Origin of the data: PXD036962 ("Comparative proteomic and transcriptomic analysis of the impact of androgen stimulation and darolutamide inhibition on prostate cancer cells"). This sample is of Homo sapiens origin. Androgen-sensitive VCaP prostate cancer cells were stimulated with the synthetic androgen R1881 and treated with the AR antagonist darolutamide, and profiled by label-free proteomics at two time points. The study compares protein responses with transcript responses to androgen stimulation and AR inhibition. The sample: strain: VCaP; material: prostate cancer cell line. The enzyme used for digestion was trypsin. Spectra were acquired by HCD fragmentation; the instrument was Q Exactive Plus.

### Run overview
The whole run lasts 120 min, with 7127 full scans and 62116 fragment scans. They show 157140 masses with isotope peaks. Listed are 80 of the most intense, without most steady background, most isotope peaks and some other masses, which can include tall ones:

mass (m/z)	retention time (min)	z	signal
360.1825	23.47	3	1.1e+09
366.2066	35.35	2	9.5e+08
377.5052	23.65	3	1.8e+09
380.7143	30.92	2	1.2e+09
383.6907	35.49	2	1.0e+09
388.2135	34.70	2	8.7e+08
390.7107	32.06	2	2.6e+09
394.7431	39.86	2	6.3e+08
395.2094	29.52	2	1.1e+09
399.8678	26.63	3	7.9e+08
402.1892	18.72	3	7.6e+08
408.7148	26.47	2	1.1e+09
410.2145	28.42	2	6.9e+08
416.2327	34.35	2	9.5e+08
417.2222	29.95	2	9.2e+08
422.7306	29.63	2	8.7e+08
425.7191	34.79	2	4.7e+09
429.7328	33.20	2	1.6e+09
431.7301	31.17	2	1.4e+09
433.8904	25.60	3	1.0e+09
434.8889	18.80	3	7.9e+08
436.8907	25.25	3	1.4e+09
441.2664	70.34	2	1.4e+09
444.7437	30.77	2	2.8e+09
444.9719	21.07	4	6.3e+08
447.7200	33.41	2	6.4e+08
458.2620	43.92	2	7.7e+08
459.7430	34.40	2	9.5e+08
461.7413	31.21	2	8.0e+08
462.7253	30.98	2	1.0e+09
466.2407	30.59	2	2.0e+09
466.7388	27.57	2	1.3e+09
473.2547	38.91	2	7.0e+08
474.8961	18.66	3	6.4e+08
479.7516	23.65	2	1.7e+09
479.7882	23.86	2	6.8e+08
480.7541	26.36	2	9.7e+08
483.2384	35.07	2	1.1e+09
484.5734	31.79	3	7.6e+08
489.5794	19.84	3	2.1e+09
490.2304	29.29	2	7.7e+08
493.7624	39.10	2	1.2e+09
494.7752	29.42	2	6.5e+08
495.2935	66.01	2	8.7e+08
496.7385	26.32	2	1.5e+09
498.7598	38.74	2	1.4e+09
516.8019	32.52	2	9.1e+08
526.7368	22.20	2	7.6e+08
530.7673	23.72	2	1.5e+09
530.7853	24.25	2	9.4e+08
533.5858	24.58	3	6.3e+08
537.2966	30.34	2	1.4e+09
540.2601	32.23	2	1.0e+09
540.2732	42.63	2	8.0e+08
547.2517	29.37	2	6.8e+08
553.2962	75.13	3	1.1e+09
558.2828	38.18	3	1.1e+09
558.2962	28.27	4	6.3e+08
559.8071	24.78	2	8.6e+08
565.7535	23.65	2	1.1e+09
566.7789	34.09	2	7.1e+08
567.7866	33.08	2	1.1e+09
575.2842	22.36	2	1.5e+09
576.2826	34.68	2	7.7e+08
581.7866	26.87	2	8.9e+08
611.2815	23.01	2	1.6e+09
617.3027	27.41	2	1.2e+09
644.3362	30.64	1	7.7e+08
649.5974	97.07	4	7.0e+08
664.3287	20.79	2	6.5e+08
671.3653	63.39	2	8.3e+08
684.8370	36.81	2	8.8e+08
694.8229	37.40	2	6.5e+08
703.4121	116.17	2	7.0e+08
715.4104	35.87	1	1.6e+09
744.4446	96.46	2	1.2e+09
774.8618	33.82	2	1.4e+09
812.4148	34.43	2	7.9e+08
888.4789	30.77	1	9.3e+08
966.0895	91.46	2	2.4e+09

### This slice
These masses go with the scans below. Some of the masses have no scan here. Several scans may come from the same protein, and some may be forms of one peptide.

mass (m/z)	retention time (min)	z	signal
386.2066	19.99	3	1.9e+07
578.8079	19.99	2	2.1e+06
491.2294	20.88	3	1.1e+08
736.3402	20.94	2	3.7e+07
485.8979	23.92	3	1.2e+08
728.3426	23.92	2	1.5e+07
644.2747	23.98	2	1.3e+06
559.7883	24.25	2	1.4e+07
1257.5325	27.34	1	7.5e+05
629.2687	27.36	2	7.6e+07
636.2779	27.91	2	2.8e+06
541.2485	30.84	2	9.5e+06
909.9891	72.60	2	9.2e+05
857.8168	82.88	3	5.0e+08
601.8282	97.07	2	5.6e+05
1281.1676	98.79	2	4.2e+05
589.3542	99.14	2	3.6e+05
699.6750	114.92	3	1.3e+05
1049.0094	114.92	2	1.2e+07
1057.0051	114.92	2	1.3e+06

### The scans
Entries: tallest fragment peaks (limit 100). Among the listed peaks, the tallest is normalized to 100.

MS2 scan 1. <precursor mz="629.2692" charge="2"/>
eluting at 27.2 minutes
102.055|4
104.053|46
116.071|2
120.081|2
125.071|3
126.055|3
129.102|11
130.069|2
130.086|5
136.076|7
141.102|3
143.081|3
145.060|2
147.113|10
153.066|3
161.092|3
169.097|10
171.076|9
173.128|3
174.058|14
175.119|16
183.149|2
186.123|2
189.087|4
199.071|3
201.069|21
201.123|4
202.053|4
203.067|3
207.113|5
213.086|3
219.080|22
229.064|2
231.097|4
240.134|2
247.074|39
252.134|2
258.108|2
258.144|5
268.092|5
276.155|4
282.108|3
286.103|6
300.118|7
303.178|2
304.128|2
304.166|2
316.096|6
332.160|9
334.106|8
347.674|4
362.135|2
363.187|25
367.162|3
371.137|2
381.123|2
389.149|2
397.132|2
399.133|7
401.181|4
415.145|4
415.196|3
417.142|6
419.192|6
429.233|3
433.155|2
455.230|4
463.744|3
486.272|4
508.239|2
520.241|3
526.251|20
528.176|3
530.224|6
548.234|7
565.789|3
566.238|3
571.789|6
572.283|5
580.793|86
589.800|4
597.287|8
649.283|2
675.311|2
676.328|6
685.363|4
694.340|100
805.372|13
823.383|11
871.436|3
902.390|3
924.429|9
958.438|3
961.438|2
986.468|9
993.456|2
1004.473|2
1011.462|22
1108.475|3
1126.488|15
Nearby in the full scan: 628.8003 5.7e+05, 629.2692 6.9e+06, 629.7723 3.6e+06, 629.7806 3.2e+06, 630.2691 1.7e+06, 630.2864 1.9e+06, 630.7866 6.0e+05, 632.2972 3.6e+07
Fragment assignments:
- imm(E), 102.055
- imm(M), 104.053
- y1-H2O, 129.102
- y1-NH3, 130.086
- imm(Y), 136.076
- PA-CO internal, 141.102
- y1, 147.113
- ST-CO internal, 161.092
- PA internal, 169.097
- ST-H2O internal, 171.076
- ST internal, 189.087
- DS internal, 203.067
- TE-H2O internal, 213.086
- a2, 219.080
- b2-H2O, 229.064
- TE internal, 231.097
- b2, 247.074
- y2-H2O, 258.144
- y2, 276.155
- b3-H2O, 316.096
- PAY internal, 332.160
- b3, 334.106
- y6++, 347.674
- y3, 363.187
- b4-H2O, 417.142
- PAYS internal, 419.192
- DSTE internal, 433.155
- y4-H2O, 508.239
- y4, 526.251
- PAYSE internal, 548.234
- y5, 597.287
- y6-H2O, 676.328
- y6, 694.340
- y7-H2O, 805.372
- y7, 823.383
- y8, 924.429
- y9-H2O, 993.456
- y9, 1011.462
- y10-H2O, 1108.475
- y10, 1126.488
Peptide call: MDSTEPAYSEK (prob. 99%)
From: Elongation factor 1-alpha 2 (EEF1A2, Q05639)

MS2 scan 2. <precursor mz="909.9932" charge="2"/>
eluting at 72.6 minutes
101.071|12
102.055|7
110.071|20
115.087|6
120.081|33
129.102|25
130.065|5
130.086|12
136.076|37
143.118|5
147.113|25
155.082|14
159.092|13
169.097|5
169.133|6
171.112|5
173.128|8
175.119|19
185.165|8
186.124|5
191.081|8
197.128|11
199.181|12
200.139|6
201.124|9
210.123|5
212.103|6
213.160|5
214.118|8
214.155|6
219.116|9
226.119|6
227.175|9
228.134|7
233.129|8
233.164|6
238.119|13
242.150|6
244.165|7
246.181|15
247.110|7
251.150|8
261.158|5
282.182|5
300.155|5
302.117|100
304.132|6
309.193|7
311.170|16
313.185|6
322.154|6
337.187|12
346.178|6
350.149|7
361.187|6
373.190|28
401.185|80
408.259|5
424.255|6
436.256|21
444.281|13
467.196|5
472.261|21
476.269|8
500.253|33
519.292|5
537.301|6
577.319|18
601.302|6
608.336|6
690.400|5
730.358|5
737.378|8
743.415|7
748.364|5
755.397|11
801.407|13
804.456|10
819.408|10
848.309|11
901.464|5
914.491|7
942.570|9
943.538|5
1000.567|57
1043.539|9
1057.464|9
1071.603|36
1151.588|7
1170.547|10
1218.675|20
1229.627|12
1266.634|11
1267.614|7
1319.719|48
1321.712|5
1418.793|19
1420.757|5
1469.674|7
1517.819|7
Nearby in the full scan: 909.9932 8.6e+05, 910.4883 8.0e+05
Fragment assignments:
- imm(E), 102.055
- imm(F), 120.081
- y1-H2O, 129.102
- y1-NH3, 130.086
- y1, 147.113
- b2, 155.082
- AP internal, 169.097
- PV-CO internal, 169.133
- VT-CO internal, 173.128
- VN-CO internal, 186.124
- PV internal, 197.128
- NI-CO internal, 200.139
- VT internal, 201.124
- VN internal, 214.118
- M[Oxidation]V-CO internal, 219.116
- NI internal, 228.134
- b3-CH4SO, 238.119
- y2, 246.181
- M[Oxidation]V internal, 247.110
- b3, 302.117
- GM[Oxidation]V internal, 304.132
- PVN internal, 311.170
- b4-CH4SO, 337.187
- M[Oxidation]VV internal, 346.178
- a4, 373.190
- b4, 401.185
- PVNI internal, 424.255
- b5-CH4SO, 436.256
- a5, 472.261
- y4, 476.269
- b5, 500.253
- b6-CH4SO, 537.301
- y5, 577.319
- b6, 601.302
- y6, 690.400
- b7-H2O, 730.358
- b7, 748.364
- b8, 819.408
- y9, 1000.567
- y10, 1071.603
- y11, 1218.675
- y12, 1319.719
- y13, 1418.793
Peptide call: PGM[Oxidation]VVTFAPVNITTEVK (prob. 99%)
From: Elongation factor 1-alpha 2 (EEF1A2, Q05639)

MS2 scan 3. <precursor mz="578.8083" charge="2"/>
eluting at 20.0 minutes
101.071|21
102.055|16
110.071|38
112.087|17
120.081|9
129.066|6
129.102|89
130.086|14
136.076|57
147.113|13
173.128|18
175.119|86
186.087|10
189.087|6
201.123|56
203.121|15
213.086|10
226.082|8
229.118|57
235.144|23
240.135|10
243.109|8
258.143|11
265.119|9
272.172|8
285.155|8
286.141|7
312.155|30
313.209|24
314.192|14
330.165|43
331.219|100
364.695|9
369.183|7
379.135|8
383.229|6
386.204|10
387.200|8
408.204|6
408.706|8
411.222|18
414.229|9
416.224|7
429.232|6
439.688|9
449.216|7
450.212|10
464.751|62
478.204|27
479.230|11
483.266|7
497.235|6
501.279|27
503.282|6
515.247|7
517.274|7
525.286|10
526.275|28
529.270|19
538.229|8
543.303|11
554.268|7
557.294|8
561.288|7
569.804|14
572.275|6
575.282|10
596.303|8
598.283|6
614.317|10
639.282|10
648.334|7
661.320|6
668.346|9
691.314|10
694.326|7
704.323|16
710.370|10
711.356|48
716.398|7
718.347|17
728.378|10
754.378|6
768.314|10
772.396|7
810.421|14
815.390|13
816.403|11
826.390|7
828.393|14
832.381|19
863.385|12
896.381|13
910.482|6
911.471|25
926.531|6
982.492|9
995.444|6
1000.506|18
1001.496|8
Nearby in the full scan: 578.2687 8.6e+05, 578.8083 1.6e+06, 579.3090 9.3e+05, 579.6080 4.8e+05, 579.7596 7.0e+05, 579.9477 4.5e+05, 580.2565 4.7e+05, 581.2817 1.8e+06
Fragment assignments:
- imm(Q), 101.071
- imm(E), 102.055
- imm(R-NH3), 112.087
- y1, 175.119
- GQ internal, 186.087
- a2, 201.123
- PD internal, 213.086
- b2, 229.118
- TVG-H2O internal, 240.135
- TVG internal, 258.143
- VGQ internal, 285.155
- b3-H2O, 312.155
- y2-H2O, 313.209
- y2-NH3, 314.192
- b3, 330.165
- y2, 331.219
- y6++, 364.695
- TVGQ internal, 386.204
- b4-H2O, 411.222
- y7++, 414.229
- b4, 429.232
- y8++, 464.751
- y4-H2O, 525.286
- y4-NH3, 526.275
- y9++, 529.270
- y4, 543.303
- parent-H2O++, 569.804
- b6-H2O, 596.303
- b6, 614.317
- y6-H2O, 710.370
- b7, 711.356
- y6, 728.378
- y7-NH3, 810.421
- b8, 826.390
- y8-H2O, 910.482
- y8-NH3, 911.471
- b9, 982.492
Peptide call: VETVGQPDRR (prob. 99%)
From: Cytokine receptor-like factor 3 (CRLF3, Q8IUI8)

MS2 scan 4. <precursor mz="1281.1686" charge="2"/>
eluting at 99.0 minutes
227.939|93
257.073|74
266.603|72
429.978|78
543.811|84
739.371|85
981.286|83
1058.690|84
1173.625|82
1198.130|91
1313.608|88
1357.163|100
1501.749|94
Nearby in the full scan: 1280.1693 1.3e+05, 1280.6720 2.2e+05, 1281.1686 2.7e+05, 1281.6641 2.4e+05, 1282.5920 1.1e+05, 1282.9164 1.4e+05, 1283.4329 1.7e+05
Fragment assignments:
- b11, 1173.625
- y13, 1501.749
Peptide call: IANTSVIFVNNFAFGPEVDHQLK isolated at M+1 (prob. 25%)
From: Histone-lysine N-methyltransferase, H3 lysine-79 specific (DOT1L, Q8TEK3), if the peptide is right

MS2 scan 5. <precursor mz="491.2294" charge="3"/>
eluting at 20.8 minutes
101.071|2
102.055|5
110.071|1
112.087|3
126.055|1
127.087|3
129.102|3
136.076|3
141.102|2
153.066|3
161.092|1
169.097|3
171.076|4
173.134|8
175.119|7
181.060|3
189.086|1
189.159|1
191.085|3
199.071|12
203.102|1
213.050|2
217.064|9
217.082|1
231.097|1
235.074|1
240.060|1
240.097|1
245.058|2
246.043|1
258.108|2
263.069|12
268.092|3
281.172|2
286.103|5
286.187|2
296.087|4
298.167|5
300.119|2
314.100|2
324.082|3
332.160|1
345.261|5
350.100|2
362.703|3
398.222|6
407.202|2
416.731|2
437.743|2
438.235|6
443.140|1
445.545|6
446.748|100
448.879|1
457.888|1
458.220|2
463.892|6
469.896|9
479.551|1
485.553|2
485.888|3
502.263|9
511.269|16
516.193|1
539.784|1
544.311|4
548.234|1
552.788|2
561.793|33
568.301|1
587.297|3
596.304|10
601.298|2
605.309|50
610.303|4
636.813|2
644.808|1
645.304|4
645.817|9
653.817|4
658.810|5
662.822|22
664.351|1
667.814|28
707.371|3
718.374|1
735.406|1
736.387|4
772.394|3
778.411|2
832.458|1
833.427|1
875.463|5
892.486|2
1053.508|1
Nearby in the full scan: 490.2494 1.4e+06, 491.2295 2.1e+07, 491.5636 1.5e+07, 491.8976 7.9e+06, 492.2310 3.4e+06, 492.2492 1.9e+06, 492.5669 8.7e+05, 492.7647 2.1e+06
Fragment assignments:
- imm(E), 102.055
- imm(R-NH3), 112.087
- imm(Y), 136.076
- PA-CO internal, 141.102
- ST-CO internal, 161.092
- PA internal, 169.097
- ST-H2O internal, 171.076
- y2++, 173.134
- y1, 175.119
- ST internal, 189.086
- b2-CH4SO, 199.071
- TE-CO internal, 203.102
- SE internal, 217.082
- TE internal, 231.097
- a2, 235.074
- b2-H2O, 245.058
- b2, 263.069
- y4++, 281.172
- b3-CH4SO, 286.103
- PAY internal, 332.160
- y2, 345.261
- b3, 350.100
- y5++, 362.703
- y6++, 398.222
- y7-H2O++, 437.743
- y7-NH3++, 438.235
- y7++, 446.748
- parent-CH4SO+++, 469.896
- parent-NH3+++, 485.553
- parent-NH3+++ M+1, 485.888
- y8-H2O++, 502.263
- y8++, 511.269
- b5-CH4SO, 516.193
- y4-NH3, 544.311
- PAYSE internal, 548.234
- y9-H2O++, 552.788
- y9++, 561.793
- y10-H2O++, 596.304
- y10++, 605.309
- y11-H2O++, 653.817
- y11++, 662.822
- y5-NH3, 707.371
- PAYSEK[Trimethyl] internal, 718.374
- y6-NH3, 778.411
- y7-NH3, 875.463
- y7, 892.486
Peptide call: M[Oxidation]DSTEPAYSEK[Trimethyl]R (prob. 90%)
From: Elongation factor 1-alpha 2 (EEF1A2, Q05639)

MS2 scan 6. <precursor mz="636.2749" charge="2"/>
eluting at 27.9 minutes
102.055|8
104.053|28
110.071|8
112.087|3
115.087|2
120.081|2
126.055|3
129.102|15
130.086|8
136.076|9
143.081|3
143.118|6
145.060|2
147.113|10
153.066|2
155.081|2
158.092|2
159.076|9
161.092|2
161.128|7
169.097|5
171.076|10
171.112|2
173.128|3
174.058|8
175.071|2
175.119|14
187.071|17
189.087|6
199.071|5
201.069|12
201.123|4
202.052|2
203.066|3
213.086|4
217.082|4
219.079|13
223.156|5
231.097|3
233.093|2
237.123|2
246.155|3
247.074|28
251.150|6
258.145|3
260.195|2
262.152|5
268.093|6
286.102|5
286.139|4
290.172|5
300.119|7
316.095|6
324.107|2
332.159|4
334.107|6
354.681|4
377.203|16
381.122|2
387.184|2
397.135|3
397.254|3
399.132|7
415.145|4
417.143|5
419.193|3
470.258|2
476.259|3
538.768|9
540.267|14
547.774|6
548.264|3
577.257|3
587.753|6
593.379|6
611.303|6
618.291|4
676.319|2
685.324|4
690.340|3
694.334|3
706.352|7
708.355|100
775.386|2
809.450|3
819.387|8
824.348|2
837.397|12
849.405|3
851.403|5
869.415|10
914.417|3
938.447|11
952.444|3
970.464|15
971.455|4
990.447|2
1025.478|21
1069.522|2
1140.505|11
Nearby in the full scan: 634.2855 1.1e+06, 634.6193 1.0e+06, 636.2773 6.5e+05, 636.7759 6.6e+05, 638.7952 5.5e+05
Relative to scan 1, this peptide measures about 14.01 Da heavier. Shared peaks include scan 1's b2, b3 and y1. Moved by the same mass: scan 1's y2 to 290.172, y3 to 377.203, y4 to 540.267, y5 to 611.303, y6 to 708.355.
Fragment assignments:
- imm(E), 102.055
- imm(M), 104.053
- y1-H2O, 129.102
- y1-NH3, 130.086
- imm(Y), 136.076
- y1, 147.113
- ST-CO internal, 161.092
- PA internal, 169.097
- ST-H2O internal, 171.076
- DS-CO internal, 175.071
- ST internal, 189.087
- DS internal, 203.066
- TE-H2O internal, 213.086
- a2, 219.079
- TE internal, 231.097
- b2, 247.074
- y2, 290.172
- b3-H2O, 316.095
- PAY internal, 332.159
- b3, 334.107
- y6++, 354.681
- y3, 377.203
- b4-H2O, 417.143
- PAYS internal, 419.193
- y4, 540.267
- y5, 611.303
- y6-H2O, 690.340
- y6, 708.355
- y7-H2O, 819.387
- y7, 837.397
- y8, 938.447
- y9, 1025.478
- y10, 1140.505
Peptide call: MDSTEPAYSE[Methyl]K (prob. 85%)
From: Elongation factor 1-alpha 2 (EEF1A2, Q05639)

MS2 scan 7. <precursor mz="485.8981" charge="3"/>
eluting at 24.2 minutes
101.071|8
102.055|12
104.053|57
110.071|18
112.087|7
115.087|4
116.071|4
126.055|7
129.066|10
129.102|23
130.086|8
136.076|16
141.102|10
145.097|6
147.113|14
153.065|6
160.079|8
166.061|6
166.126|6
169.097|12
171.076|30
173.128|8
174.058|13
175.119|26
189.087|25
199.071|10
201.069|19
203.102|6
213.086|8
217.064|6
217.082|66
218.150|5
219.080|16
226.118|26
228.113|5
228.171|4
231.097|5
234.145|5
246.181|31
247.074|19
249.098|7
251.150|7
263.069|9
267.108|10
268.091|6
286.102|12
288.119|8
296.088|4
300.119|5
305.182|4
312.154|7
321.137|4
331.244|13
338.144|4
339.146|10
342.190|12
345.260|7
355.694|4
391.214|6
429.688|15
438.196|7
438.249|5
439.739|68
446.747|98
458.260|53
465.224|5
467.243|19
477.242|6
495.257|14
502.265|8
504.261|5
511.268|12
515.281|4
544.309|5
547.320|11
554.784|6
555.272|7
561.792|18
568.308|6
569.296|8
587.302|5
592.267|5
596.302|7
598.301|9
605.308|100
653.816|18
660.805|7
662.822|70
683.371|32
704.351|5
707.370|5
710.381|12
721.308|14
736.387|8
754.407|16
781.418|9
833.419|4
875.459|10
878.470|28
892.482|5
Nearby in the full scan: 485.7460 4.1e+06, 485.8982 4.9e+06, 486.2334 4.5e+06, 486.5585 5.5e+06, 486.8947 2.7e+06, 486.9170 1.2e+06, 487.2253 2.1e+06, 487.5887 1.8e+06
Against scan 5, the neutral mass is about 15.99 Da lighter. The peaks in common include scan 5's y1, y2, y7, y7++, y8++, y9++, y10++ and y11++. Moved by the same mass: that scan's b2 to 247.074.
Fragment assignments:
- imm(E), 102.055
- imm(M), 104.053
- imm(R-NH3), 112.087
- imm(Y), 136.076
- y1, 175.119
- a2, 219.080
- b2, 247.074
- y2, 345.260
- y7++, 446.747
- y8-H2O++, 502.265
- y8++, 511.268
- y4-NH3, 544.309
- y9++, 561.792
- y10-H2O++, 596.302
- y10++, 605.308
- y11-H2O++, 653.816
- y11++, 662.822
- y5-NH3, 707.370
- y7-NH3, 875.459
- y7, 892.482
Peptide call: MDSTEPAYSEK[Trimethyl]R (prob. 90%)
From: Elongation factor 1-alpha 2 (EEF1A2, Q05639)

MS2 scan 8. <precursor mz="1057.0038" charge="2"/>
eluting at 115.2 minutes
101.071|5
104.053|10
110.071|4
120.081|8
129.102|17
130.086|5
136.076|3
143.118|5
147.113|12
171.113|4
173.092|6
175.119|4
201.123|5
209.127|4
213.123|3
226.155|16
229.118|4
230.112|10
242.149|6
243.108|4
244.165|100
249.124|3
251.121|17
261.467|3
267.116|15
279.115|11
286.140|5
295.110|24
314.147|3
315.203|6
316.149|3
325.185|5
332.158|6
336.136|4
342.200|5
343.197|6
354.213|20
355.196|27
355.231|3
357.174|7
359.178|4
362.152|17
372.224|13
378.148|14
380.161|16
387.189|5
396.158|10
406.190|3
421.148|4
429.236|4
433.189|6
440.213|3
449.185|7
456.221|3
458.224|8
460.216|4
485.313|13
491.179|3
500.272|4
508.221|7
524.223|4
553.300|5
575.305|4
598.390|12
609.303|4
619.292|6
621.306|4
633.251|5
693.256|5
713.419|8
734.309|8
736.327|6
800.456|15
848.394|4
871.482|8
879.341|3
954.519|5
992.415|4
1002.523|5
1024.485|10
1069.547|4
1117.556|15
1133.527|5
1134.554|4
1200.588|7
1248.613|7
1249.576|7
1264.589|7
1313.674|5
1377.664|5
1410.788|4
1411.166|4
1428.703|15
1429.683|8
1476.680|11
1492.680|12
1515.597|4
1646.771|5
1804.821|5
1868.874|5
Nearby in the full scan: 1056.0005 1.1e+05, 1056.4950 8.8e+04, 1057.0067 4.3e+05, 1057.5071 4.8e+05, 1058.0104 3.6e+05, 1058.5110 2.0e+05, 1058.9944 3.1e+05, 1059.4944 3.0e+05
Fragment assignments:
- imm(Q), 101.071
- imm(M), 104.053
- imm(F), 120.081
- y1-H2O, 129.102
- y1-NH3, 130.086
- GI-CO internal, 143.118
- y1, 147.113
- GI internal, 171.113
- TA internal, 173.092
- ID-CO internal, 201.123
- y2-H2O, 226.155
- ID internal, 229.118
- TAG internal, 230.112
- LQ internal, 242.149
- y2, 244.165
- FT internal, 249.124
- a2, 251.121
- b2, 279.115
- GID internal, 286.140
- SDI internal, 316.149
- IDL internal, 342.200
- TAGI internal, 343.197
- y3-H2O, 354.213
- y3-NH3, 355.196
- ILQ internal, 355.231
- AGID internal, 357.174
- b3-H2O, 362.152
- y3, 372.224
- b3, 380.161
- ASDI internal, 387.189
- SDIL internal, 429.236
- b4-H2O, 433.189
- y4, 485.313
- DLM[Oxidation]D internal, 491.179
- b5, 508.221
- y5, 598.390
- b6, 621.306
- y6, 713.419
- b7, 736.327
- y7, 800.456
- y8, 871.482
- y9, 1002.523
- y10, 1117.556
- y11-CH4SO, 1200.588
- y11, 1264.589
- y12-CH4SO, 1313.674
- y12, 1377.664
- y13-CH4SO, 1428.703
- y13, 1492.680
- b14, 1515.597
Peptide call: MFTAGIDLM[Oxidation]DMASDILQPK (prob. 99%)
From: Delta(3,5)-Delta(2,4)-dienoyl-CoA isomerase, mitochondrial (ECH1, Q13011)

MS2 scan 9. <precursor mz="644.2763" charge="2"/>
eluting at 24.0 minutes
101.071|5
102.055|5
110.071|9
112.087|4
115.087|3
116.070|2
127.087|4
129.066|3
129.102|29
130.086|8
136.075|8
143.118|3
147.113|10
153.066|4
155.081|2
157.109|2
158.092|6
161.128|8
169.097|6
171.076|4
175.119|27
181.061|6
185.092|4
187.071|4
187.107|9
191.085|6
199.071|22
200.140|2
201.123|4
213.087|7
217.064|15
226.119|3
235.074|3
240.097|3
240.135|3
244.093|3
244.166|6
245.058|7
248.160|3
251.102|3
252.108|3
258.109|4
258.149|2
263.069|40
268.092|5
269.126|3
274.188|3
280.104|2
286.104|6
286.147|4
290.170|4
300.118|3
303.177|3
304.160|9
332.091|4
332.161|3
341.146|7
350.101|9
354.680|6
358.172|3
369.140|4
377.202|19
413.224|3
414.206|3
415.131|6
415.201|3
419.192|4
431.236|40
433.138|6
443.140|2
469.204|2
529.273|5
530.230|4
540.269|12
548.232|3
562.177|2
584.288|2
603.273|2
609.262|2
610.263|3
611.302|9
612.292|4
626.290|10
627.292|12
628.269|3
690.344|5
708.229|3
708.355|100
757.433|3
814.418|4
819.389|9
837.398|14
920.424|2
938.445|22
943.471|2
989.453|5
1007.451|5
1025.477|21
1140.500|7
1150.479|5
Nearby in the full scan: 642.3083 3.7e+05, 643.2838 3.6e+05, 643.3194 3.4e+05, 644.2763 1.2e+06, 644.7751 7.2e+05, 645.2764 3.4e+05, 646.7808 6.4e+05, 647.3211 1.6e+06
Compared with scan 6, this peptide measures about 16.00 Da heavier. The peaks in common include that scan's y4, y5, y6, y6++, y7, y8, y9 and y10. Moved by the same mass: scan 6's b2 to 263.069, b3 to 350.101.
Fragment assignments:
- imm(E), 102.055
- y1-H2O, 129.102
- y1-NH3, 130.086
- imm(Y), 136.075
- y1, 147.113
- PA internal, 169.097
- b2-CH4SO, 199.071
- a2, 235.074
- b2-H2O, 245.058
- YS internal, 251.102
- b2, 263.069
- b3-CH4SO, 286.104
- y2, 290.170
- b3-H2O, 332.091
- PAY internal, 332.161
- b3, 350.101
- y6++, 354.680
- y3, 377.202
- PAYS internal, 419.192
- b4-H2O, 433.138
- y4, 540.269
- b5-H2O, 562.177
- y5, 611.302
- y6-H2O, 690.344
- y6, 708.355
- y7-H2O, 819.389
- y7, 837.398
- y8, 938.445
- y9, 1025.477
- y10, 1140.500
Peptide call: M[Oxidation]DSTEPAYSE[Methyl]K (prob. 90%)
From: Elongation factor 1-alpha 2 (EEF1A2, Q05639)

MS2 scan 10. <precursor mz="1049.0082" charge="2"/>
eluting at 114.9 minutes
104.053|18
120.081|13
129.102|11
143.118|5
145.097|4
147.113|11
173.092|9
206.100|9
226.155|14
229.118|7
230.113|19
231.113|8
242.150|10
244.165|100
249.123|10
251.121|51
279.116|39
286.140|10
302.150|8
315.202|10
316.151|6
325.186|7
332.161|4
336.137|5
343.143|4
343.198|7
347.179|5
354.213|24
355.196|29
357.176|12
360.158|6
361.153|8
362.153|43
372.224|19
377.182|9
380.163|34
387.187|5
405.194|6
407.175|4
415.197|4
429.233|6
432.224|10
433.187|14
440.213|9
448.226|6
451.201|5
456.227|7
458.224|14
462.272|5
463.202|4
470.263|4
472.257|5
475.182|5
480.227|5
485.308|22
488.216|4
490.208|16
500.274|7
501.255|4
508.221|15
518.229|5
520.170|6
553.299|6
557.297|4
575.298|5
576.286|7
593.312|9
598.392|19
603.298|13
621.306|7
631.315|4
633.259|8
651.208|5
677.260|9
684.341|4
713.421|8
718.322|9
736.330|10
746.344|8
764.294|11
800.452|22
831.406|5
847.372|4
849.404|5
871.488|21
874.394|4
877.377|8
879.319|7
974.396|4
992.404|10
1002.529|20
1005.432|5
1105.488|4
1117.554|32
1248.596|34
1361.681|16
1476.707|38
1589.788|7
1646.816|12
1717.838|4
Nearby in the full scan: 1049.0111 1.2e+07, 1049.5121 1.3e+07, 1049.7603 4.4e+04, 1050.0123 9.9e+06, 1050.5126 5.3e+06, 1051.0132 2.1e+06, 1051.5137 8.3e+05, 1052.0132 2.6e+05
Relative to scan 8, this peptide measures about 15.99 Da lighter. Recurring here: that scan's y3, y4, y5, y6, y7, y8, y9 and y10. Moved by the same mass: that scan's y11 to 1248.596, y12 to 1361.681, y13 to 1476.707.
Fragment assignments:
- imm(M), 104.053
- imm(F), 120.081
- y1-H2O, 129.102
- TA-CO internal, 145.097
- y1, 147.113
- TA internal, 173.092
- y2-H2O, 226.155
- ID internal, 229.118
- TAG internal, 230.113
- FT-H2O internal, 231.113
- LQ internal, 242.150
- y2, 244.165
- FT internal, 249.123
- a2, 251.121
- b2, 279.116
- GID internal, 286.140
- SDI internal, 316.151
- TAGI internal, 343.198
- y3-H2O, 354.213
- y3-NH3, 355.196
- AGID internal, 357.176
- DLM internal, 360.158
- b3-H2O, 362.153
- y3, 372.224
- FTAG internal, 377.182
- b3, 380.163
- ASDI internal, 387.187
- SDIL internal, 429.233
- b4-H2O, 433.187
- b4, 451.201
- DILQ internal, 470.263
- DLMD internal, 475.182
- a5, 480.227
- y4, 485.308
- b5-H2O, 490.208
- b5, 508.221
- a6, 593.312
- y5, 598.392
- b6-H2O, 603.298
- b6, 621.306
- y6, 713.421
- b7-H2O, 718.322
- b7, 736.330
- y7, 800.452
- b8-H2O, 831.406
- y8, 871.488
- y9, 1002.529
- y10, 1117.554
- y11, 1248.596
- y12, 1361.681
- y13, 1476.707
- y14, 1589.788
- y15, 1646.816
- y16, 1717.838
Peptide call: MFTAGIDLMDMASDILQPK (prob. 99%)
From: Delta(3,5)-Delta(2,4)-dienoyl-CoA isomerase, mitochondrial (ECH1, Q13011)

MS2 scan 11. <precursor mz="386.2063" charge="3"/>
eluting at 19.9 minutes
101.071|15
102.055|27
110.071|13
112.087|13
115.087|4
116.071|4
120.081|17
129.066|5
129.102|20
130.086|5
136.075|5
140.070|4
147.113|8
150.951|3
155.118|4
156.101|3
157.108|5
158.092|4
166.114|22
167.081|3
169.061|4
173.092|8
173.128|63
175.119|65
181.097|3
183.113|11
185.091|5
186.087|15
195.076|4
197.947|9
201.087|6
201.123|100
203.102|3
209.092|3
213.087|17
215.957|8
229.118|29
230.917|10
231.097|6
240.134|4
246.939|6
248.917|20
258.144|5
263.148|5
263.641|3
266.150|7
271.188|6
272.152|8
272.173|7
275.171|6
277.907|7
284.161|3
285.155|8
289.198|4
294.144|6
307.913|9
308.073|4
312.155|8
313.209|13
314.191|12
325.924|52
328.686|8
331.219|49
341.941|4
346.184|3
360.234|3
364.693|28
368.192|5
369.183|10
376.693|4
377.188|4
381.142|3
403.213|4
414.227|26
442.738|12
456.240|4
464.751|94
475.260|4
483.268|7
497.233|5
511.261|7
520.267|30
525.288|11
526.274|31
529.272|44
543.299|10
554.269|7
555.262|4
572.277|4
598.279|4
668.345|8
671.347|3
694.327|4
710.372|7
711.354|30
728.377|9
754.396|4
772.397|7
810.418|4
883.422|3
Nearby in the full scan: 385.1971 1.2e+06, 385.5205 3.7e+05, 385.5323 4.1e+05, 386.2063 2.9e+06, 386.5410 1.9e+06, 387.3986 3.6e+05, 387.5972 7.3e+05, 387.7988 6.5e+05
Same neutral mass as scan 3, at another charge and at about the same time. Recurring here: that scan's y1, y2, y4, y6, y6++, y7++, y8++ and y9++.
Fragment assignments:
- imm(Q), 101.071
- imm(E), 102.055
- imm(R-NH3), 112.087
- y1-H2O, 157.108
- y1-NH3, 158.092
- y2++, 166.114
- y1, 175.119
- PD-CO internal, 185.091
- GQ internal, 186.087
- a2, 201.123
- ET-CO internal, 203.102
- PD internal, 213.087
- b2, 229.118
- ET internal, 231.097
- TVG-H2O internal, 240.134
- TVG internal, 258.144
- y4-H2O++, 263.148
- y4-NH3++, 263.641
- y4++, 272.152
- VGQ internal, 285.155
- b3-H2O, 312.155
- y2-H2O, 313.209
- y2-NH3, 314.191
- y2, 331.219
- y6++, 364.693
- y7++, 414.227
- y8-NH3++, 456.240
- y8++, 464.751
- y9-H2O++, 520.267
- y4-H2O, 525.288
- y4-NH3, 526.274
- y9++, 529.272
- y4, 543.299
- y6-H2O, 710.372
- y6, 728.377
- y7-NH3, 810.418
Peptide call: VETVGQPDRR (prob. 99%)
From: Cytokine receptor-like factor 3 (CRLF3, Q8IUI8)

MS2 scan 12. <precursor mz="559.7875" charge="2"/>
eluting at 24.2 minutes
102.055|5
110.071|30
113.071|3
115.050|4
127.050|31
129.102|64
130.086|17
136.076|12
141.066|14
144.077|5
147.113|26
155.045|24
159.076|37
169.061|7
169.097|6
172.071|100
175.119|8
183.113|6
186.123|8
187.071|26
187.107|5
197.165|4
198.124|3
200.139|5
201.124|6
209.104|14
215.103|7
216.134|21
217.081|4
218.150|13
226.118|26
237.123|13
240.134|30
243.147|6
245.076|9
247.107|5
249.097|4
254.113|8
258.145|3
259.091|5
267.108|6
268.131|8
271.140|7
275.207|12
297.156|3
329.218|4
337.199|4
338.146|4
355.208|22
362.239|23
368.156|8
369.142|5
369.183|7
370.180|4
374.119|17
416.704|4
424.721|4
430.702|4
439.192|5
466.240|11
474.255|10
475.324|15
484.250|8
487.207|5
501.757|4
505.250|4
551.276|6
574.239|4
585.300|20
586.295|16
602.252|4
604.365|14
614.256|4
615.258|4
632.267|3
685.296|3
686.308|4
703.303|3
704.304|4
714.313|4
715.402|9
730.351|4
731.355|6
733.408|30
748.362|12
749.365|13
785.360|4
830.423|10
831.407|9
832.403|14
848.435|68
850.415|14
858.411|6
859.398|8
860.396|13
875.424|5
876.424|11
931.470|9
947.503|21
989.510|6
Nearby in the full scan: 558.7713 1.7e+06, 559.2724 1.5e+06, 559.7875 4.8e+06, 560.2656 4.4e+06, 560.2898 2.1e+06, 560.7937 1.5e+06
Fragment assignments:
- imm(E), 102.055
- y1-H2O, 129.102
- y1-NH3, 130.086
- a2, 144.077
- y1, 147.113
- b2-NH3, 155.045
- b2, 172.071
- a3, 243.147
- b3-NH3, 254.113
- b3, 271.140
- y2, 275.207
- LSK internal, 329.218
- y3, 362.239
- b4-H2O, 368.156
- b4-NH3, 369.142
- DEE internal, 374.119
- y7++, 424.721
- y8++, 474.255
- y4, 475.324
- parent-NH3++, 551.276
- y5, 604.365
- y6-H2O, 715.402
- y6, 733.408
- y7-H2O, 830.423
- y7-NH3, 831.407
- y7, 848.435
- y8, 947.503
Peptide call: GNVDEELSKK (prob. 99%)
From: Protein phosphatase inhibitor 2 (PPP1R2, P41236)

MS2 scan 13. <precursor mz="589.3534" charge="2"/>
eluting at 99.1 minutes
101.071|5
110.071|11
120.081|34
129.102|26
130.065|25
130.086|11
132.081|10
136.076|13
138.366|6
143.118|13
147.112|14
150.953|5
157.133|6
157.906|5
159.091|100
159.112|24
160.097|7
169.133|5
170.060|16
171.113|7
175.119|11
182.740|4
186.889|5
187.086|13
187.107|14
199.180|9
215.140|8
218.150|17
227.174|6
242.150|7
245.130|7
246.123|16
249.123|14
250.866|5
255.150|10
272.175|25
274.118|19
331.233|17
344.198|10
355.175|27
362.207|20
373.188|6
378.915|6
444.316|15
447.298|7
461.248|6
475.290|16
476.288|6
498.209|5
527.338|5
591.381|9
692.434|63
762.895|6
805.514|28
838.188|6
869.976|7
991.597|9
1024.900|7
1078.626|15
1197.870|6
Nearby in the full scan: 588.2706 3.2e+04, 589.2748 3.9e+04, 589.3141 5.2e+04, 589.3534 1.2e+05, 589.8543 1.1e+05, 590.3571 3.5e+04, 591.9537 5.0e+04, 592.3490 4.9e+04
Fragment assignments:
- imm(F), 120.081
- y1-H2O, 129.102
- y1-NH3, 130.086
- y1, 147.112
- imm(W), 159.091
- a2, 159.112
- imm(W) M+1, 160.097
- b2, 187.107
- LL-CO internal, 199.180
- IT internal, 215.140
- y2, 218.150
- LL internal, 227.174
- SW-CO internal, 246.123
- TF internal, 249.123
- SW internal, 274.118
- y3, 331.233
- ITF-H2O internal, 344.198
- b3-H2O, 355.175
- ITF internal, 362.207
- b3, 373.188
- y4, 444.316
- ITFL internal, 475.290
- y5, 591.381
- y6, 692.434
- y7, 805.514
- y8, 991.597
- y9, 1078.626
Peptide call: VSWITFLLAK (prob. 99%)
From: Retinoblastoma-associated protein (RB1, P06400)

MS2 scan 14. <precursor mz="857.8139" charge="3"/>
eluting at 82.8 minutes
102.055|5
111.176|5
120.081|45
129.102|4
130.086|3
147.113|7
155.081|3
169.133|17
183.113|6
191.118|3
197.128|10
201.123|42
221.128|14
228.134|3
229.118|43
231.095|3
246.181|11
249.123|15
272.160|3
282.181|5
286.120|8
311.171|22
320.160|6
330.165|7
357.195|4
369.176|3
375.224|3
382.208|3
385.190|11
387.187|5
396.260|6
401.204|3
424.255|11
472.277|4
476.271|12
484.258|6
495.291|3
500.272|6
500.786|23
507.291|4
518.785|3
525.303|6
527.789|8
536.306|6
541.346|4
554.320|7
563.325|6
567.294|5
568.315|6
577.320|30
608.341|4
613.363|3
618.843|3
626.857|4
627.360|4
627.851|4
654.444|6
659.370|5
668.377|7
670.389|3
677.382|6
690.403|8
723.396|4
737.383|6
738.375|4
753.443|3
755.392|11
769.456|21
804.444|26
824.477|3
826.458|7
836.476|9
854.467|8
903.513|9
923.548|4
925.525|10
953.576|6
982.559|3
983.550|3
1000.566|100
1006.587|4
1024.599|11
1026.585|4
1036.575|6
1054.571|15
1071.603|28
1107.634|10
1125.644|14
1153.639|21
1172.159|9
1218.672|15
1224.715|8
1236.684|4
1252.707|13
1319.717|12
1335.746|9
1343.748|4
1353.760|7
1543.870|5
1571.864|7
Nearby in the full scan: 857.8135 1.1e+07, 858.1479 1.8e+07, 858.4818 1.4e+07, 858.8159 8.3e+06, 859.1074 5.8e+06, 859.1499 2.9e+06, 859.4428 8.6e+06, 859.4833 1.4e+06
Relative to scan 2, the neutral mass is about 752.45 Da heavier. Recurring here: scan 2's y2, y4, y5, y6, y9, y10, y11 and y12. Shifted by that mass: scan 2's b3 to 1054.571 (b10 here), b4 to 1153.639 (b11 here), b5 to 1252.707 (b12 here), b6 to 1353.760 (b13 here), b8 to 1571.864 (b15 here).
Fragment assignments:
- imm(E), 102.055
- imm(F), 120.081
- y1-H2O, 129.102
- y1-NH3, 130.086
- y1, 147.113
- PG internal, 155.081
- PV-CO internal, 169.133
- PV internal, 197.128
- a2, 201.123
- TF-CO internal, 221.128
- NI internal, 228.134
- b2, 229.118
- y2, 246.181
- TF internal, 249.123
- TGI internal, 272.160
- PGM internal, 286.120
- PVN internal, 311.171
- TFA internal, 320.160
- b3, 330.165
- b4-H2O, 369.176
- y3, 375.224
- APVN internal, 382.208
- PGMV internal, 385.190
- b4, 387.187
- ETGI internal, 401.204
- PVNI internal, 424.255
- a5, 472.277
- y4, 476.271
- PGMVV internal, 484.258
- b5, 500.272
- y9++, 500.786
- b10-H2O++, 518.785
- PVNIT internal, 525.303
- b10++, 527.789
- y10++, 536.306
- b11-H2O++, 568.315
- y5, 577.320
- b12++, 626.857
- b12++ M+1, 627.360
- b13-H2O++, 668.377
- b13++, 677.382
- y6, 690.403
- b7, 769.456
- y7, 804.444
- y8, 903.513
- y9-H2O, 982.559
- y9, 1000.566
- y19++, 1036.575
- b10, 1054.571
- y10, 1071.603
- a11, 1125.644
- b11, 1153.639
- y22++, 1172.159
- y11, 1218.672
- a12, 1224.715
- y23++, 1236.684
- b12, 1252.707
- y12, 1319.717
- b13-H2O, 1335.746
- b13, 1353.760
- a15, 1543.870
- b15, 1571.864
Peptide call: VETGILRPGMVVTFAPVNITTEVK (prob. 99%)
From: Elongation factor 1-alpha 2 (EEF1A2, Q05639)

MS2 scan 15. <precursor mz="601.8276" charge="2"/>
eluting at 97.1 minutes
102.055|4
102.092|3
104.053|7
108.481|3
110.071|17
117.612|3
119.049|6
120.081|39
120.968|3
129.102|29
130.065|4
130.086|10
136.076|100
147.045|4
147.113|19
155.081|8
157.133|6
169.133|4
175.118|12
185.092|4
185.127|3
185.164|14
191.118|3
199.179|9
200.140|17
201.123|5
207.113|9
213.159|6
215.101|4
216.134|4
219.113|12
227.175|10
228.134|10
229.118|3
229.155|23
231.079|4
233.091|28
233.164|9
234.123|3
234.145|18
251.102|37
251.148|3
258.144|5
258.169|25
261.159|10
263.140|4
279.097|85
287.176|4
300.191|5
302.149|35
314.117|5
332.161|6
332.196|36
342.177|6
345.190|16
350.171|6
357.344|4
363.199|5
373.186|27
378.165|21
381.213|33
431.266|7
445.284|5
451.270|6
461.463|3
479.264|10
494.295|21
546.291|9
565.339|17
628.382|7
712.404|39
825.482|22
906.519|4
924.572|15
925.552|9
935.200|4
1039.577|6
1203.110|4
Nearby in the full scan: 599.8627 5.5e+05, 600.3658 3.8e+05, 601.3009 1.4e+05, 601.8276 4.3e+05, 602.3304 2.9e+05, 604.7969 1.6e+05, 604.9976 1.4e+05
Fragment assignments:
- imm(F), 120.081
- y1-H2O, 129.102
- y1-NH3, 130.086
- imm(Y), 136.076
- y1, 147.113
- AL-CO internal, 157.133
- AL internal, 185.127
- VL-CO internal, 185.164
- FA-CO internal, 191.118
- VL internal, 213.159
- DV internal, 215.101
- y2-H2O, 216.134
- FA internal, 219.113
- LF-CO internal, 233.164
- y2, 234.145
- a2, 251.102
- LF internal, 261.159
- b2, 279.097
- LFA internal, 332.196
- a3, 350.171
- y3-H2O, 363.199
- b3, 378.165
- y3, 381.213
- VLFA internal, 431.266
- LFAL internal, 445.284
- FALF internal, 479.264
- y4, 494.295
- y5, 565.339
- y6, 712.404
- y7, 825.482
- y8, 924.572
- y9, 1039.577
Peptide call: YDVLFALFSK (prob. 99%)
From: Retinoblastoma-associated protein (RB1, P06400)

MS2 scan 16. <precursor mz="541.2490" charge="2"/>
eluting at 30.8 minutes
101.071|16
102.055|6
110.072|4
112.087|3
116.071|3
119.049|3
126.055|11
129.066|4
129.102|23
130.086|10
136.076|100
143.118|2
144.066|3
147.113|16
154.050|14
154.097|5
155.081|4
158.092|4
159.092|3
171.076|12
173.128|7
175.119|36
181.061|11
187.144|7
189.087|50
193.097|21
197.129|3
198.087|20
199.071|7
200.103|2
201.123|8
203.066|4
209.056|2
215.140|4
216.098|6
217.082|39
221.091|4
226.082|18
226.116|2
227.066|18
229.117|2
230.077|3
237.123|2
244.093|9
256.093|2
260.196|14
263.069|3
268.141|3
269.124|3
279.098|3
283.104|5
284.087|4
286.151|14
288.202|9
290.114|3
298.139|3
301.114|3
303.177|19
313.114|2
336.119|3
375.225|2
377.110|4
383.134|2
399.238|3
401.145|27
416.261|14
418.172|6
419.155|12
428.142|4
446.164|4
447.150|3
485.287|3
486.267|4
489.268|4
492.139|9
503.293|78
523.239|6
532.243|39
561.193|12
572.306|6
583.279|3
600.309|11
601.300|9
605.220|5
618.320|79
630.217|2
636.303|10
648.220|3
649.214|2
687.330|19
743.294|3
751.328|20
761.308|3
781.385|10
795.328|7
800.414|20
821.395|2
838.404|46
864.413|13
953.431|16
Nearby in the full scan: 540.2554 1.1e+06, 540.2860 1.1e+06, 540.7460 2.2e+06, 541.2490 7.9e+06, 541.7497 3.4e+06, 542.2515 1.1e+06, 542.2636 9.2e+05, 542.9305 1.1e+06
Fragment assignments:
- a1, 101.071
- imm(R-NH3), 112.087
- imm(Y), 136.076
- y1-NH3, 158.092
- SL-CO internal, 173.128
- y1, 175.119
- GY-CO internal, 193.097
- SL internal, 201.123
- DS internal, 203.066
- a2, 216.098
- GY internal, 221.091
- b2-H2O, 226.082
- b2-NH3, 227.066
- b2, 244.093
- YD internal, 279.098
- b3-H2O, 283.104
- b3-NH3, 284.087
- y2-NH3, 286.151
- b3, 301.114
- y2, 303.177
- DGY internal, 336.119
- y3-NH3, 399.238
- y3, 416.261
- b4-H2O, 446.164
- b4-NH3, 447.150
- y4-H2O, 485.287
- y4-NH3, 486.267
- y4, 503.293
- parent-H2O++, 532.243
- b5-H2O, 561.193
- y5-H2O, 600.309
- y5, 618.320
- b6-H2O, 648.220
- b6-NH3, 649.214
- b7-H2O, 761.308
- y6, 781.385
- y7, 838.404
- y8, 953.431
Peptide call: QDGYDSLQR (prob. 99%)
From: Cytokine receptor-like factor 3 (CRLF3, Q8IUI8)

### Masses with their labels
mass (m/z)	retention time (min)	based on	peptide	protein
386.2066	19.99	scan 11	VETVGQPDRR	CRLF3
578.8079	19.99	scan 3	VETVGQPDRR	CRLF3
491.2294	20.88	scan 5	M[Oxidation]DSTEPAYSEK[Trimethyl]R	EEF1A2
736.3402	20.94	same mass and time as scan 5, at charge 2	M[Oxidation]DSTEPAYSEK[Trimethyl]R	EEF1A2
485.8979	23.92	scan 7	MDSTEPAYSEK[Trimethyl]R	EEF1A2
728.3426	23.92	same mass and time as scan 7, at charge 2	MDSTEPAYSEK[Trimethyl]R	EEF1A2
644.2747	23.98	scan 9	M[Oxidation]DSTEPAYSE[Methyl]K	EEF1A2
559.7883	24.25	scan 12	GNVDEELSKK	PPP1R2
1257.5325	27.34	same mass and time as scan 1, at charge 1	MDSTEPAYSEK	EEF1A2
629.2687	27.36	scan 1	MDSTEPAYSEK	EEF1A2
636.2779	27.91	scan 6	MDSTEPAYSE[Methyl]K	EEF1A2
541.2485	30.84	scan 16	QDGYDSLQR	CRLF3
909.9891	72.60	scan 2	PGM[Oxidation]VVTFAPVNITTEVK	EEF1A2
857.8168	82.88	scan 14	VETGILRPGMVVTFAPVNITTEVK	EEF1A2
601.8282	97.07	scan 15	YDVLFALFSK	RB1
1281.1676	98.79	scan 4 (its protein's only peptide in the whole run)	IANTSVIFVNNFAFGPEVDHQLK isolated at M+1 (only a guess)	DOT1L, if the peptide is right (rests on one peptide)
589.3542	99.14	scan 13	VSWITFLLAK	RB1
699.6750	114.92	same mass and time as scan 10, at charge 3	MFTAGIDLMDMASDILQPK	ECH1
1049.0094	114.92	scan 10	MFTAGIDLMDMASDILQPK	ECH1
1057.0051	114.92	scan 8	MFTAGIDLM[Oxidation]DMASDILQPK	ECH1

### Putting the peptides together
- Scans 1, 2, 5, 6, 7, 9 and 14: 4 peptides of Elongation factor 1-alpha 2 (EEF1A2, Q05639). These scans cover residues 155-166 and 267-290 of its 463 residues.
- Scans 3, 11 and 16: 2 peptides of Cytokine receptor-like factor 3 (CRLF3, Q8IUI8). These scans cover residues 321-330 and 340-348 of its 442 residues.
- Scans 13 and 15: 2 peptides of Retinoblastoma-associated protein (RB1, P06400). These scans cover residues 155-164 and 193-202 of its 928 residues.